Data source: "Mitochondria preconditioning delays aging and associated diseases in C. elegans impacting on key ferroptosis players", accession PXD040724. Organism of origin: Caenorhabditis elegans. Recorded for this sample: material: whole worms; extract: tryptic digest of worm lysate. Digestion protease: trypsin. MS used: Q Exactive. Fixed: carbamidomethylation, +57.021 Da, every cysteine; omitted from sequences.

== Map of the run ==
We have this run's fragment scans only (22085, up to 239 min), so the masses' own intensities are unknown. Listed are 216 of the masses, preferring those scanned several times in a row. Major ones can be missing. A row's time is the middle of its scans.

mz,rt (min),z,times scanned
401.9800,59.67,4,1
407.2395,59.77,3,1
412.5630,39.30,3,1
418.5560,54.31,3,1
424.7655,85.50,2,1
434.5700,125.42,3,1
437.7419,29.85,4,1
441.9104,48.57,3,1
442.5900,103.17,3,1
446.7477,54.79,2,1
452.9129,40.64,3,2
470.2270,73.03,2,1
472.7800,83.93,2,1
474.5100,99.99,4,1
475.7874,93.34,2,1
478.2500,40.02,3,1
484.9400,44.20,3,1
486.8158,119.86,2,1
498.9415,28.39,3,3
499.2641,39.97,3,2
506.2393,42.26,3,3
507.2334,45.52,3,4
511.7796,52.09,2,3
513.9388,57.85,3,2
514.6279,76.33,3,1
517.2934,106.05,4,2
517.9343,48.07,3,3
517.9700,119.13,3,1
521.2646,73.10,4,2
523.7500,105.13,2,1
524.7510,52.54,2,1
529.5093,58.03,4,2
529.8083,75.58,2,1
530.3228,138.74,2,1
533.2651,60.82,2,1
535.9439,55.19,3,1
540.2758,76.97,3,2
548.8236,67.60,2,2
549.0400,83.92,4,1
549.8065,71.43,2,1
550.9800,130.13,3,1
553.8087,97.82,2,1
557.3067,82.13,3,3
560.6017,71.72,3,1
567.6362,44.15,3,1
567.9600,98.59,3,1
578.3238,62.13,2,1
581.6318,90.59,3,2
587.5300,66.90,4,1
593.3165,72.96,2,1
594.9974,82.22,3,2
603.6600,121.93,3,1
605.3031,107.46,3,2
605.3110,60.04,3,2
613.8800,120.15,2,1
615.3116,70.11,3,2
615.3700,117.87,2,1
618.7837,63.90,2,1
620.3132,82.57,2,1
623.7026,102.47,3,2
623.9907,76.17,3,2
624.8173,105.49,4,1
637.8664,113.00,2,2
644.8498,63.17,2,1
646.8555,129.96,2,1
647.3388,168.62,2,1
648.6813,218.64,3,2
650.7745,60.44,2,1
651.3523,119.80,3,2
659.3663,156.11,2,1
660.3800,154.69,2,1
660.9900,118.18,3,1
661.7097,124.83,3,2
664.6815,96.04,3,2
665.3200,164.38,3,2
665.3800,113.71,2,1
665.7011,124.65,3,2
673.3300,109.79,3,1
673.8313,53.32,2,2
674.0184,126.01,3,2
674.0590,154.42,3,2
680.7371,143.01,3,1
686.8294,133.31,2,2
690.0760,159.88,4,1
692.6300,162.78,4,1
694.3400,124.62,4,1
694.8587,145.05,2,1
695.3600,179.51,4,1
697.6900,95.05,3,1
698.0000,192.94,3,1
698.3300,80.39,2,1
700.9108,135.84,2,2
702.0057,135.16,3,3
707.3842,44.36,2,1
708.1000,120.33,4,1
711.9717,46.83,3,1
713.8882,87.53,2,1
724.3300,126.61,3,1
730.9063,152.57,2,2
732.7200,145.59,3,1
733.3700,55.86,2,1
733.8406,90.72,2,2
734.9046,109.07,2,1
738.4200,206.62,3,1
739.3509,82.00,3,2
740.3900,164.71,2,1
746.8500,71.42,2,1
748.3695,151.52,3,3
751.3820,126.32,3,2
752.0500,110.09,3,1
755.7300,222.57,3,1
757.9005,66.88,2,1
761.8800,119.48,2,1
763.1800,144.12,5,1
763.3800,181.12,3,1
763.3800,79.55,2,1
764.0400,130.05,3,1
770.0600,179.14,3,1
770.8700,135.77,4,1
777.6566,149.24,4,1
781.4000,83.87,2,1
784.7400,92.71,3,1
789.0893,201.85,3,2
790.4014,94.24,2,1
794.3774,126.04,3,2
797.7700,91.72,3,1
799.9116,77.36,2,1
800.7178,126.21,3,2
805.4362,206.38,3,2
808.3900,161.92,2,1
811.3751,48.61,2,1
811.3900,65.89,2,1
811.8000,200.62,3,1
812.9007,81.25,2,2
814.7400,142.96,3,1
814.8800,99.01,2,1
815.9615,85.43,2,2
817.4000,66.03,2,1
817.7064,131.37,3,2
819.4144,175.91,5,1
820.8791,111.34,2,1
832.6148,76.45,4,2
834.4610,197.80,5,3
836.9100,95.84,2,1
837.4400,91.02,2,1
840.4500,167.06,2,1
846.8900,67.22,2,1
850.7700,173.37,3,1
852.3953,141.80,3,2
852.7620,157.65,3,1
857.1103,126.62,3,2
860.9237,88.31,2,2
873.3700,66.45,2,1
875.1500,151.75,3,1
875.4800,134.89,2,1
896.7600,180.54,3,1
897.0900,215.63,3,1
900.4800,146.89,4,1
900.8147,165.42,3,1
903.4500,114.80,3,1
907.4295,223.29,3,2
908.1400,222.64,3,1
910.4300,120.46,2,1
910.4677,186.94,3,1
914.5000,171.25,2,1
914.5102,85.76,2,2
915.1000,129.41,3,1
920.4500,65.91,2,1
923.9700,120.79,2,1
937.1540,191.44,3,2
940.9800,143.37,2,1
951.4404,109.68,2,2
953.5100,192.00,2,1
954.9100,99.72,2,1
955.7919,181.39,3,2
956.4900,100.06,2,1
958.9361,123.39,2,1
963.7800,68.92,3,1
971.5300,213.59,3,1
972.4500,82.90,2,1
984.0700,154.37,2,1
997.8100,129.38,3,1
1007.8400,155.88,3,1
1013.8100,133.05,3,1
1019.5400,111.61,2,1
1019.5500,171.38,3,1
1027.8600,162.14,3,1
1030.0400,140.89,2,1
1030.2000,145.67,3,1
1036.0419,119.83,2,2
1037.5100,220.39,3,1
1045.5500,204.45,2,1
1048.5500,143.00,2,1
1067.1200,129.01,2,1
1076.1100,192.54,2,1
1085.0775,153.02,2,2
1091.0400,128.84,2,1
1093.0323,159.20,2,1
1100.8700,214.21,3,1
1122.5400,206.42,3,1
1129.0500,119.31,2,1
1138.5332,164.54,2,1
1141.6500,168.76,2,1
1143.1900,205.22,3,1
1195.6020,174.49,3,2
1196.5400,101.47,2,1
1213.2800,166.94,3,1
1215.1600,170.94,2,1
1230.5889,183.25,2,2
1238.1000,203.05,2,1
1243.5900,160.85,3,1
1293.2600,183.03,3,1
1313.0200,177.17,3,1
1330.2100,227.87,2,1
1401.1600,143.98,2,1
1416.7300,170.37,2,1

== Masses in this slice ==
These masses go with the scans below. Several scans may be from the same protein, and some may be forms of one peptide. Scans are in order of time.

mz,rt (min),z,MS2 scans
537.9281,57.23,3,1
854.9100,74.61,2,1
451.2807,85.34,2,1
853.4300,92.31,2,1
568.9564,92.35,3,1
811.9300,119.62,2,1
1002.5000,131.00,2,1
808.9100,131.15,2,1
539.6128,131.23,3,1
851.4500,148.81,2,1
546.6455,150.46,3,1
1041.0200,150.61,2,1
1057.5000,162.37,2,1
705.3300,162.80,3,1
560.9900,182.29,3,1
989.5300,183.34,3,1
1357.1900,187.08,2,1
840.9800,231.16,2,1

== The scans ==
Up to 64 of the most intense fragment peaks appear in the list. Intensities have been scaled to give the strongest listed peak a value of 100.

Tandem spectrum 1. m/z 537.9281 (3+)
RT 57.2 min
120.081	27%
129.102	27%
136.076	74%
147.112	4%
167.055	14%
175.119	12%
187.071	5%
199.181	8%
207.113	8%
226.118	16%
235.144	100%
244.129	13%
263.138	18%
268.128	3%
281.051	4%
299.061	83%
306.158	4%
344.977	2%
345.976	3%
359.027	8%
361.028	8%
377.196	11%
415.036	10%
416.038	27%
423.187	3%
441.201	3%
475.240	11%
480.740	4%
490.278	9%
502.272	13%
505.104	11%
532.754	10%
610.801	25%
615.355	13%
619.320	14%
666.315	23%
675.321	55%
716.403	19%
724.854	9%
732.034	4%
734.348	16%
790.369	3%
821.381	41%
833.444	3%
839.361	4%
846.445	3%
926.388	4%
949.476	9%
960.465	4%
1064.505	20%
Fragment assignments:
175.119	y1 +R
306.158	y2 +M
377.196	y3 +A
490.278	y4 +L
619.320	y5 +E
734.348	y6 +D
821.381	y7 +S
949.476	y8 +K
475.240	y8++
1064.505	y9 +D
532.754	y9++
610.801	y11++ +GV
675.321	y12++ +E
724.854	y13++ +V
263.138	b2 +YV
666.315	y12-H2O++
235.144	a2
187.071	int EG
244.129	int DK
136.076	imm Y
Rank 1: YVEGVDKSDELAMR
Est. probability: 99%
Source protein: Esterase cest-33 (cest-33, Q07085)

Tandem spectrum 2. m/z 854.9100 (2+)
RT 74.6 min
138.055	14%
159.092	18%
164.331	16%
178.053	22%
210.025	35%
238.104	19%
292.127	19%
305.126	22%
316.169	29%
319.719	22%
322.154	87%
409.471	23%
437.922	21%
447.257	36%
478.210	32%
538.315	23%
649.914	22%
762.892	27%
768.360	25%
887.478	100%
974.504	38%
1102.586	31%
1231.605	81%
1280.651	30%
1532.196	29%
Fragment assignments:
447.257	y4
887.478	y8
974.504	y9 +S
1102.586	y10 +Q
1231.605	y11 +E
478.210	b3 +WYQ
322.154	a2
292.127	int YQ
159.092	imm W
Rank 1: WYQEQSPETLSNVK
Est. probability: 90%
Source protein: Esterase cest-33 (cest-33, Q07085)

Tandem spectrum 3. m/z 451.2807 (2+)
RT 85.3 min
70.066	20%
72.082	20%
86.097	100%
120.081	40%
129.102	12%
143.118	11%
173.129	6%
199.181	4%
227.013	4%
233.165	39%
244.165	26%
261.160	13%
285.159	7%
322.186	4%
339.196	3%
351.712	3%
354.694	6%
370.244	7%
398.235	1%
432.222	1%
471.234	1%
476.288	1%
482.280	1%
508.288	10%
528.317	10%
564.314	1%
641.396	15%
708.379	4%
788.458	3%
Fragment assignments:
244.165	y2 +PK
528.317	y5 +GNI
641.396	y6 +I
788.458	y7 +F
261.160	b2 +LF
129.102	y1-H2O
233.165	a2
432.222	int FIGN
70.066	imm P
86.097	imm L/I
120.081	imm F
Rank 1: LFIGNIPK
Est. probability: 65%

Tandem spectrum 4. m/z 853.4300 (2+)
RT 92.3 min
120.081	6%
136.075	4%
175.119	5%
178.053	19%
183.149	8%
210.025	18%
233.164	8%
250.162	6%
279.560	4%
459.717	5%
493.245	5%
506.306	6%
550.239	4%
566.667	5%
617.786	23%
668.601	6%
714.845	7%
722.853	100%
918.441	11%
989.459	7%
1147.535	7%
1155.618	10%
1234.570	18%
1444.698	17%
Fragment assignments:
175.119	y1 +R
506.306	y4 +FAI
918.441	y7 +HCD
459.717	y7++
989.459	y8 +A
1147.535	y10 +GT
1234.570	y11 +S
617.786	y11++
1444.698	y13 +PI
722.853	y13++
233.164	a2
120.081	imm F
Rank 1: FIPISGTAHCDFAIR as its M+1 isotope
Est. probability: 99%
Source protein: Esterase cest-33 (cest-33, Q07085)

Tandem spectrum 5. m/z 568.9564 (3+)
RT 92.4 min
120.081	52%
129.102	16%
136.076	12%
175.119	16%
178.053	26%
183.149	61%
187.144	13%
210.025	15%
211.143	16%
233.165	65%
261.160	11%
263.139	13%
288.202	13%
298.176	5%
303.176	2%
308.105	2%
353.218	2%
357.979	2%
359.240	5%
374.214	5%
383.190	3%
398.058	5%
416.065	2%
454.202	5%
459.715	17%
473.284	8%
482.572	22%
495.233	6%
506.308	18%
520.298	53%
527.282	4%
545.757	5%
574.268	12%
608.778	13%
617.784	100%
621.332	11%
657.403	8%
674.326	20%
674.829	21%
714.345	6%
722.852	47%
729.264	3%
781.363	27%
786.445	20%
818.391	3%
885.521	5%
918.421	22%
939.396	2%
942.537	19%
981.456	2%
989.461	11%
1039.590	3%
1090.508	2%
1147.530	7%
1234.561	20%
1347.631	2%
Fragment assignments:
175.119	y1 +R
288.202	y2 +I
359.240	y3 +A
506.308	y4 +F
621.332	y5 +D
781.363	y6 +C
918.421	y7 +H
459.715	y7++
989.461	y8 +A
495.233	y8++
1090.508	y9 +T
545.757	y9++
1147.530	y10 +G
574.268	y10++
1234.561	y11 +S
617.784	y11++
674.326	y12++ +I
722.852	y13++ +P
261.160	b2 +FI
608.778	y11-H2O++
714.345	y13-NH3++
233.165	a2
183.149	int IP-CO
211.143	int IP
298.176	int PIS
527.282	int PISGTA
120.081	imm F
674.829	y12++ isotope
Rank 1: FIPISGTAHCDFAIR
Est. probability: 99%
Source protein: Esterase cest-33 (cest-33, Q07085)
Probably mixed in: VPGVEALVAGAR (2+, m/z 569.83): y3 303.176, b4 353.218, y4 374.214, y5 473.284, y7 657.403, y8 786.445, y10 942.537, y11 1039.590

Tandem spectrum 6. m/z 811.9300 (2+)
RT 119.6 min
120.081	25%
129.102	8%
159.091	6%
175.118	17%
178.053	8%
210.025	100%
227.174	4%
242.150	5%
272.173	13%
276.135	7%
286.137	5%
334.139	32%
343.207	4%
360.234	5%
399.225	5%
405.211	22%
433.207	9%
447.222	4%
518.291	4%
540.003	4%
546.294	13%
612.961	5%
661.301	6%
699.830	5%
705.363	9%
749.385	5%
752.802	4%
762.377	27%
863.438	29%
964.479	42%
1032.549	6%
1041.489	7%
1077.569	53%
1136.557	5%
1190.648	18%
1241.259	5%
Fragment assignments:
175.118	y1 +R
272.173	y2 +P
343.207	y3 +A
705.363	y7
762.377	y8 +G
863.438	y9 +T
964.479	y10 +T
1077.569	y11 +L
1190.648	y12 +I
334.139	b3 +FAD
433.207	b4 +V
546.294	b5 +I
405.211	a4
227.174	int IL
276.135	int GFA
286.137	int ADV
399.225	int ADVI
120.081	imm F
Rank 1: FADVILTTGGTGFAPR
Est. probability: 99%
Source protein: molybdopterin molybdotransferase (moc-2, Q23069)

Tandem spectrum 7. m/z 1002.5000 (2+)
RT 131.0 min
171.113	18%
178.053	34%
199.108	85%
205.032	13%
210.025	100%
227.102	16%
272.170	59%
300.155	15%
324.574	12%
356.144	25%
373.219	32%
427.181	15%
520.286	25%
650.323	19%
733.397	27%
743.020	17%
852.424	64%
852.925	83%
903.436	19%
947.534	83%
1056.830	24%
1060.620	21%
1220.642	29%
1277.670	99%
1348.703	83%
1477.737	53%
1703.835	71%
Fragment assignments:
272.170	y2 +PR
373.219	y3 +T
520.286	y4 +F
733.397	y6 +NV
947.534	y8 +TL
1060.620	y9 +L
1220.642	y10 +C
1277.670	y11 +G
1348.703	y12 +A
1477.737	y13 +E
1703.835	y15 +PE
852.424	y15++
199.108	b2 +TP
300.155	b3 +T
171.113	a2
227.102	int PE
356.144	int PEE
427.181	int PEEA
852.925	y15++ isotope
Rank 1: TPTPEEAGCLTLNVFTPR as its M+1 isotope
Est. probability: 99%
Source protein: Esterase cest-33 (cest-33, Q07085)

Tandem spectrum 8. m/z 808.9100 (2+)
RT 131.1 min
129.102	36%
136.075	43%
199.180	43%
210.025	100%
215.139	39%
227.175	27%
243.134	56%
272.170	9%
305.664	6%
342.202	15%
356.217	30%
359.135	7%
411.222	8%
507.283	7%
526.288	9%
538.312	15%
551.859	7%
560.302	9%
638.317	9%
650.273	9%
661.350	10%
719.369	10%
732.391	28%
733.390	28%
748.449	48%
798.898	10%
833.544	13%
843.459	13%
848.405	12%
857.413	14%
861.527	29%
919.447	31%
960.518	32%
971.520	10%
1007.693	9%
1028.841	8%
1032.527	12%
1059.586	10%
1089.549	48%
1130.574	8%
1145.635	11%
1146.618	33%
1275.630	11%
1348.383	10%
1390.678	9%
Fragment assignments:
272.170	y2 +PR
719.369	y5 +FYH
848.405	y6 +E
919.447	y7 +A
1032.527	y8 +L
1089.549	y9 +G
1275.630	y10 +W
638.317	y10++
227.175	b2 +LI
342.202	b3 +D
199.180	a2
359.135	int DWG
136.075	imm Y
Rank 1: LIDWGLAEFYHPR
Est. probability: 99%
Source protein: Casein kinase II subunit alpha (kin-3, P18334)
Probably mixed in: LELLSVNIATGNIEK (2+, m/z 807.46): b2 243.134, b3 356.217, y5 560.302, y6 661.350, y7 732.391

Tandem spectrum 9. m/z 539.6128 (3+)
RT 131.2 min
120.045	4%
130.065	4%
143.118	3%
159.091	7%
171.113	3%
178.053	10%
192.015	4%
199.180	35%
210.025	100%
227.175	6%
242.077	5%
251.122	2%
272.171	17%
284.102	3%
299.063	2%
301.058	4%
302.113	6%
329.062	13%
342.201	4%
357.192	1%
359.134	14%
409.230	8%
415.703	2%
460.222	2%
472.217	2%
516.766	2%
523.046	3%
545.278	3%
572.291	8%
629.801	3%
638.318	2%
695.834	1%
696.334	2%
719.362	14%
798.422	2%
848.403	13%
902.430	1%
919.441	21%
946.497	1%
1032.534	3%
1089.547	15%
The same neutral mass as scan 8, in a different charge state and at about the same time. Recurring here: that scan's b3, y2, y5, y6, y7, y8, y9 and y10++.
Fragment assignments:
272.171	y2 +PR
409.230	y3 +H
572.291	y4 +Y
719.362	y5 +F
848.403	y6 +E
919.441	y7 +A
460.222	y7++
1032.534	y8 +L
516.766	y8++
1089.547	y9 +G
545.278	y9++
638.318	y10++ +W
695.834	y11++ +D
227.175	b2 +LI
342.201	b3 +D
415.703	y6-H2O++
629.801	y10-NH3++
199.180	a2
143.118	int GL-CO
171.113	int GL
302.113	int DW
357.192	int WGL
359.134	int DWG
472.217	int IDWG
159.091	imm W
696.334	y11++ isotope
Rank 1: LIDWGLAEFYHPR
Est. probability: 99%
Source protein: Casein kinase II subunit alpha (kin-3, P18334)

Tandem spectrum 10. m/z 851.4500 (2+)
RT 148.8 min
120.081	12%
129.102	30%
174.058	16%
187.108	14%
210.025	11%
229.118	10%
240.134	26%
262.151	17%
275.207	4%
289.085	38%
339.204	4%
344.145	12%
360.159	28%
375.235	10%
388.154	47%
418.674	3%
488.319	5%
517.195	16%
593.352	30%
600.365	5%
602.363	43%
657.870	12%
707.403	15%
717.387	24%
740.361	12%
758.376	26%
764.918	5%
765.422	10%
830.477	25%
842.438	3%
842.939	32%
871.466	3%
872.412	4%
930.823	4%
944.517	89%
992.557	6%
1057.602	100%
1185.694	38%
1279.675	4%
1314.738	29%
Fragment assignments:
262.151	y2 +SR
375.235	y3 +I
488.319	y4 +I
602.363	y5 +N
717.387	y6 +D
830.477	y7 +L
944.517	y8 +N
1057.602	y9 +L
1185.694	y10 +K
593.352	y10++
1314.738	y11 +E
657.870	y11++
707.403	y12++ +V
764.918	y13++ +D
174.058	b1 +(+42.01)-M
289.085	b2 +D
388.154	b3 +V
517.195	b4 +E
758.376	b6 +KL
872.412	b7 +N
740.361	b6-H2O
360.159	a3
842.438	p-H2O++
842.939	p-NH3++
229.118	int VE
344.145	int DVE
Rank 1: (+42.01)-MDVEKLNLDNIISR
Est. probability: 99%
Source protein: Serine/threonine-protein phosphatase PP1-beta (gsp-2, P48727)

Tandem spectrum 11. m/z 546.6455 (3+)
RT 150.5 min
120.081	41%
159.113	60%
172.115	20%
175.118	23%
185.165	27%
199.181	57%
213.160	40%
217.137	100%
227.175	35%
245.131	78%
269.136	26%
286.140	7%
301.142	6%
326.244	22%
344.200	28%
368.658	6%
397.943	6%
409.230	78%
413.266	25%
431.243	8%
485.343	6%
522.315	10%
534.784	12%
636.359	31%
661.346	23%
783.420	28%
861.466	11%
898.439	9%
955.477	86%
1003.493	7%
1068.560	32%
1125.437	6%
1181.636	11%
Fragment assignments:
175.118	y1 +R
409.230	y3 +PH
522.315	y4 +L
636.359	y5 +N
783.420	y6 +F
898.439	y7 +D
955.477	y8 +G
1068.560	y9 +I
534.784	y9++
1181.636	y10 +L
245.131	b2 +ML
344.200	b3 +V
217.137	a2
185.165	int LV-CO
199.181	int LL-CO
213.160	int LV
227.175	int LL
286.140	int IGD
326.244	int LVL
120.081	imm F
Rank 1: MLVLLIGDFNLPHR
Est. probability: 99%
Source protein: Vacuolar protein sorting-associated protein 29 (vps-29, Q9XVX5)

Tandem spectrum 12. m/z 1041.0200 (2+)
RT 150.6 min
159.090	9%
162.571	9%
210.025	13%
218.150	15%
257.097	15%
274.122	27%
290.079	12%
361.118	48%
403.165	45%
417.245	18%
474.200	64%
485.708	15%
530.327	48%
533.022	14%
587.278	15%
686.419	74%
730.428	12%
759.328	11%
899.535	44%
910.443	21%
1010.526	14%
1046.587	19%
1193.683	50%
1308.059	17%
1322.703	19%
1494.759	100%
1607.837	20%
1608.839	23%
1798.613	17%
Fragment assignments:
218.150	y2 +AK
417.245	y4 +QA
530.327	y5 +I
686.419	y7 +GV
899.535	y9 +NV
1046.587	y10 +F
1193.683	y11 +F
1322.703	y12 +E
1494.759	y14 +GD
1607.837	y15 +L
274.122	b2 +LC
403.165	b3 +E
474.200	b4 +A
587.278	b5 +L
759.328	b7 +GD
290.079	int CE
361.118	int CEA
1608.839	y15 isotope
Rank 1: LCEALGDEFFNVGVIQAAK
Est. probability: 99%
Source protein: Esterase cest-33 (cest-33, Q07085)

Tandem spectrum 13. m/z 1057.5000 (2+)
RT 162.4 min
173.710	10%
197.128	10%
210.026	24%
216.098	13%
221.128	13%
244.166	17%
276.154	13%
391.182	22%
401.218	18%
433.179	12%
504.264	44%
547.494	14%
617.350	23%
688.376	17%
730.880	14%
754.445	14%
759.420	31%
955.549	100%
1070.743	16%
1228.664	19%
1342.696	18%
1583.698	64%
Fragment assignments:
276.154	y2 +EK
391.182	y3 +D
504.264	y4 +I
617.350	y5 +I
688.376	y6 +A
759.420	y7 +A
955.549	y9 +PV
1228.664	y11 +CL
1342.696	y12 +N
221.128	a2
197.128	int PV
Rank 1: TFTDCFNCLPVAAIIDEK
Est. probability: 99%
Source protein: Serine/threonine-protein phosphatase PP1-beta (gsp-2, P48727)

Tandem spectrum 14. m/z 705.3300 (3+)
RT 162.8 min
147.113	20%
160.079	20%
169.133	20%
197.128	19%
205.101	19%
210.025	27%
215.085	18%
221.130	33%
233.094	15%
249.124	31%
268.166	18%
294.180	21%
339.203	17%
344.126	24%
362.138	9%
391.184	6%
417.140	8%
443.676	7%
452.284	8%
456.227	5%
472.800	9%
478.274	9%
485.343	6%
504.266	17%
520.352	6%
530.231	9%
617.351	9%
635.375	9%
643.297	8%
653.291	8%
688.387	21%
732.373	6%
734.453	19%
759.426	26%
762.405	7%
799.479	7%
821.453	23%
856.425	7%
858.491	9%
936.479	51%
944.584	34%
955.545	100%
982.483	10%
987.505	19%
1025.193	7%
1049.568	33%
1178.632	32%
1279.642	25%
Same neutral mass as scan 13, at another charge and at about the same time. Recurring here: scan 13's y3, y4, y5, y6, y7 and y9.
Fragment assignments:
147.113	y1 +K
391.184	y3 +DE
504.266	y4 +I
617.351	y5 +I
688.387	y6 +A
759.426	y7 +A
858.491	y8 +V
955.545	y9 +P
478.274	y9++
249.124	b2 +TF
221.130	a2
268.166	int PVA
339.203	int PVAA
452.284	int PVAAI
Rank 1: TFTDCFNCLPVAAIIDEK
Est. probability: 90%
Source protein: Serine/threonine-protein phosphatase PP1-beta (gsp-2, P48727)
Probably mixed in: MTELDWDLIFK (2+, m/z 705.85): b2 233.094, y2 294.180, b3 362.138, y4 520.352, y5 635.375, y6 821.453, y7 936.479, y8 1049.568

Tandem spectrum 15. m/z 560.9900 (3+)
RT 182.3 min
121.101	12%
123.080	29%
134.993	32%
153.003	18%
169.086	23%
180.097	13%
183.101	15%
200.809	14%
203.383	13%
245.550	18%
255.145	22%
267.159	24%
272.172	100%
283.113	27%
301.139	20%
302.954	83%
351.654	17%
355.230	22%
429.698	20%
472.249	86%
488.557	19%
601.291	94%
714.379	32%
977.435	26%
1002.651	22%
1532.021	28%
Fragment assignments:
272.172	y2 +PR
472.249	y4 +AE
601.291	y5 +E
714.379	y6 +L
355.230	b3 +QLL
255.145	y2-NH3
Rank 1: QLLLGLLESLEAEPR
Est. probability: 90%
Source protein: ANK_REP_REGION domain-containing protein (CELE_F22G12.4, O45398)

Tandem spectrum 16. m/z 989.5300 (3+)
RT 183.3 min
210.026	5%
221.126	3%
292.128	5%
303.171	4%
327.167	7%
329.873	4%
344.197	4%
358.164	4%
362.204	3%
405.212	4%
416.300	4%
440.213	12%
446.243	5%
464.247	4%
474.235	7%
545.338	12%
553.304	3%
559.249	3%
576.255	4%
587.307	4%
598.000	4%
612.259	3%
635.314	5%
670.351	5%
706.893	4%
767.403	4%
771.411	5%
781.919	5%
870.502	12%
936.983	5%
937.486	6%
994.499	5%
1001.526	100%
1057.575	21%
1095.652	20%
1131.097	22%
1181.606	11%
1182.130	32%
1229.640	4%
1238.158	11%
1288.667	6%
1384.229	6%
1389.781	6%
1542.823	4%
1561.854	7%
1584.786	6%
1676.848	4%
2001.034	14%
Fragment assignments:
416.300	y3 +LRK
545.338	y4 +E
870.502	y7 +PLD
1095.652	y9 +PK
1389.781	y11 +FF
1561.854	y13 +GD
1676.848	y14 +D
2001.034	y17 +PNL
1057.575	y18++ +I
1131.097	y19++ +F
1181.606	y20++ +T
1238.158	y21++ +L
1229.640	y21-NH3++
327.167	b4-H2O
474.235	b5-H2O
587.307	b6-H2O
292.128	int SGF
344.197	int FLT-H2O
362.204	int FLT
405.212	int ISGF
440.213	int PNLD
612.259	int PNLDGD
Rank 1: SISGFLTFIPNLDGDFFPKPLDELRK
Est. probability: 90%
Source protein: Esterase cest-33 (cest-33, Q07085)

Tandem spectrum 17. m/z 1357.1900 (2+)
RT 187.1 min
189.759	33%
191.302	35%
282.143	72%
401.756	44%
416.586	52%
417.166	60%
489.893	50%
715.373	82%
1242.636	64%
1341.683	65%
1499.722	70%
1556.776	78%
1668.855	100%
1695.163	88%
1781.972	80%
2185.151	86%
Fragment assignments:
715.373	y5
1341.683	y11
1668.855	y14 +LDV
1781.972	y15 +L
Rank 1: TEPTTPSFALLDVQADNVVTYLYR
Est. probability: 60%
Source protein: Vacuolar protein sorting-associated protein 29 (vps-29, Q9XVX5), if the peptide is right

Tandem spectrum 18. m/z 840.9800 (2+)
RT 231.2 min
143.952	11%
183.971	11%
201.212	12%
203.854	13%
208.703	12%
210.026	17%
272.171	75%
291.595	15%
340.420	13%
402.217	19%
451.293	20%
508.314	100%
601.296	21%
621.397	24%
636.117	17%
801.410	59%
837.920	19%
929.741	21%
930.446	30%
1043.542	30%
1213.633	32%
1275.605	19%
Fragment assignments:
272.171	y2 +PR
601.296	y5 +EAE
801.410	y7 +SL
930.446	y8 +E
1043.542	y9 +L
1213.633	y11 +GL
451.293	b4-NH3
508.314	b5-NH3
621.397	b6-NH3
Rank 1: QLLLGLLESLEAEPR
Est. probability: 90%
Source protein: ANK_REP_REGION domain-containing protein (CELE_F22G12.4, O45398)

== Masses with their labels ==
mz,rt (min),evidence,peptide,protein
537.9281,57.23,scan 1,YVEGVDKSDELAMR,cest-33
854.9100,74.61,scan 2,WYQEQSPETLSNVK,cest-33
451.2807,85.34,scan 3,LFIGNIPK (uncertain),-
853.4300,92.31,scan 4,FIPISGTAHCDFAIR as its M+1 isotope,cest-33
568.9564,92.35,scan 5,FIPISGTAHCDFAIR,cest-33
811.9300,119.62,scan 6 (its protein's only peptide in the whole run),FADVILTTGGTGFAPR,moc-2 (rests on one peptide)
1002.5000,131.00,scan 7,TPTPEEAGCLTLNVFTPR as its M+1 isotope,cest-33
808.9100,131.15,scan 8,LIDWGLAEFYHPR,kin-3
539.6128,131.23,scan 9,LIDWGLAEFYHPR,kin-3
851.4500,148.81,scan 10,(+42.01)-MDVEKLNLDNIISR,gsp-2
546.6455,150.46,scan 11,MLVLLIGDFNLPHR,vps-29
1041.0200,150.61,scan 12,LCEALGDEFFNVGVIQAAK,cest-33
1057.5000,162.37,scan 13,TFTDCFNCLPVAAIIDEK,gsp-2
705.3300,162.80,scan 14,TFTDCFNCLPVAAIIDEK,gsp-2
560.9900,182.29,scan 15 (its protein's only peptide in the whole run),QLLLGLLESLEAEPR,ANK_REP_REGION domain-containing protein (O45398) (rests on one peptide)
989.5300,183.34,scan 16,SISGFLTFIPNLDGDFFPKPLDELRK,cest-33
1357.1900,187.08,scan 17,TEPTTPSFALLDVQADNVVTYLYR (uncertain),"vps-29, if the peptide is right"
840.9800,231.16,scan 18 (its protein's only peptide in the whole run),QLLLGLLESLEAEPR,ANK_REP_REGION domain-containing protein (O45398) (rests on one peptide)

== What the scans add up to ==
- Scans 1, 2, 4, 5, 7, 12 and 16: 6 peptides of Esterase cest-33 (cest-33, Q07085). These scans cover residues 90-107, 230-244, 273-286, 291-316, 376-389 and 392-410 of its 554 residues.
- Scans 10, 13 and 14: 2 peptides of Serine/threonine-protein phosphatase PP1-beta (gsp-2, P48727). These scans cover residues 1-14 and 150-167 of its 333 residues.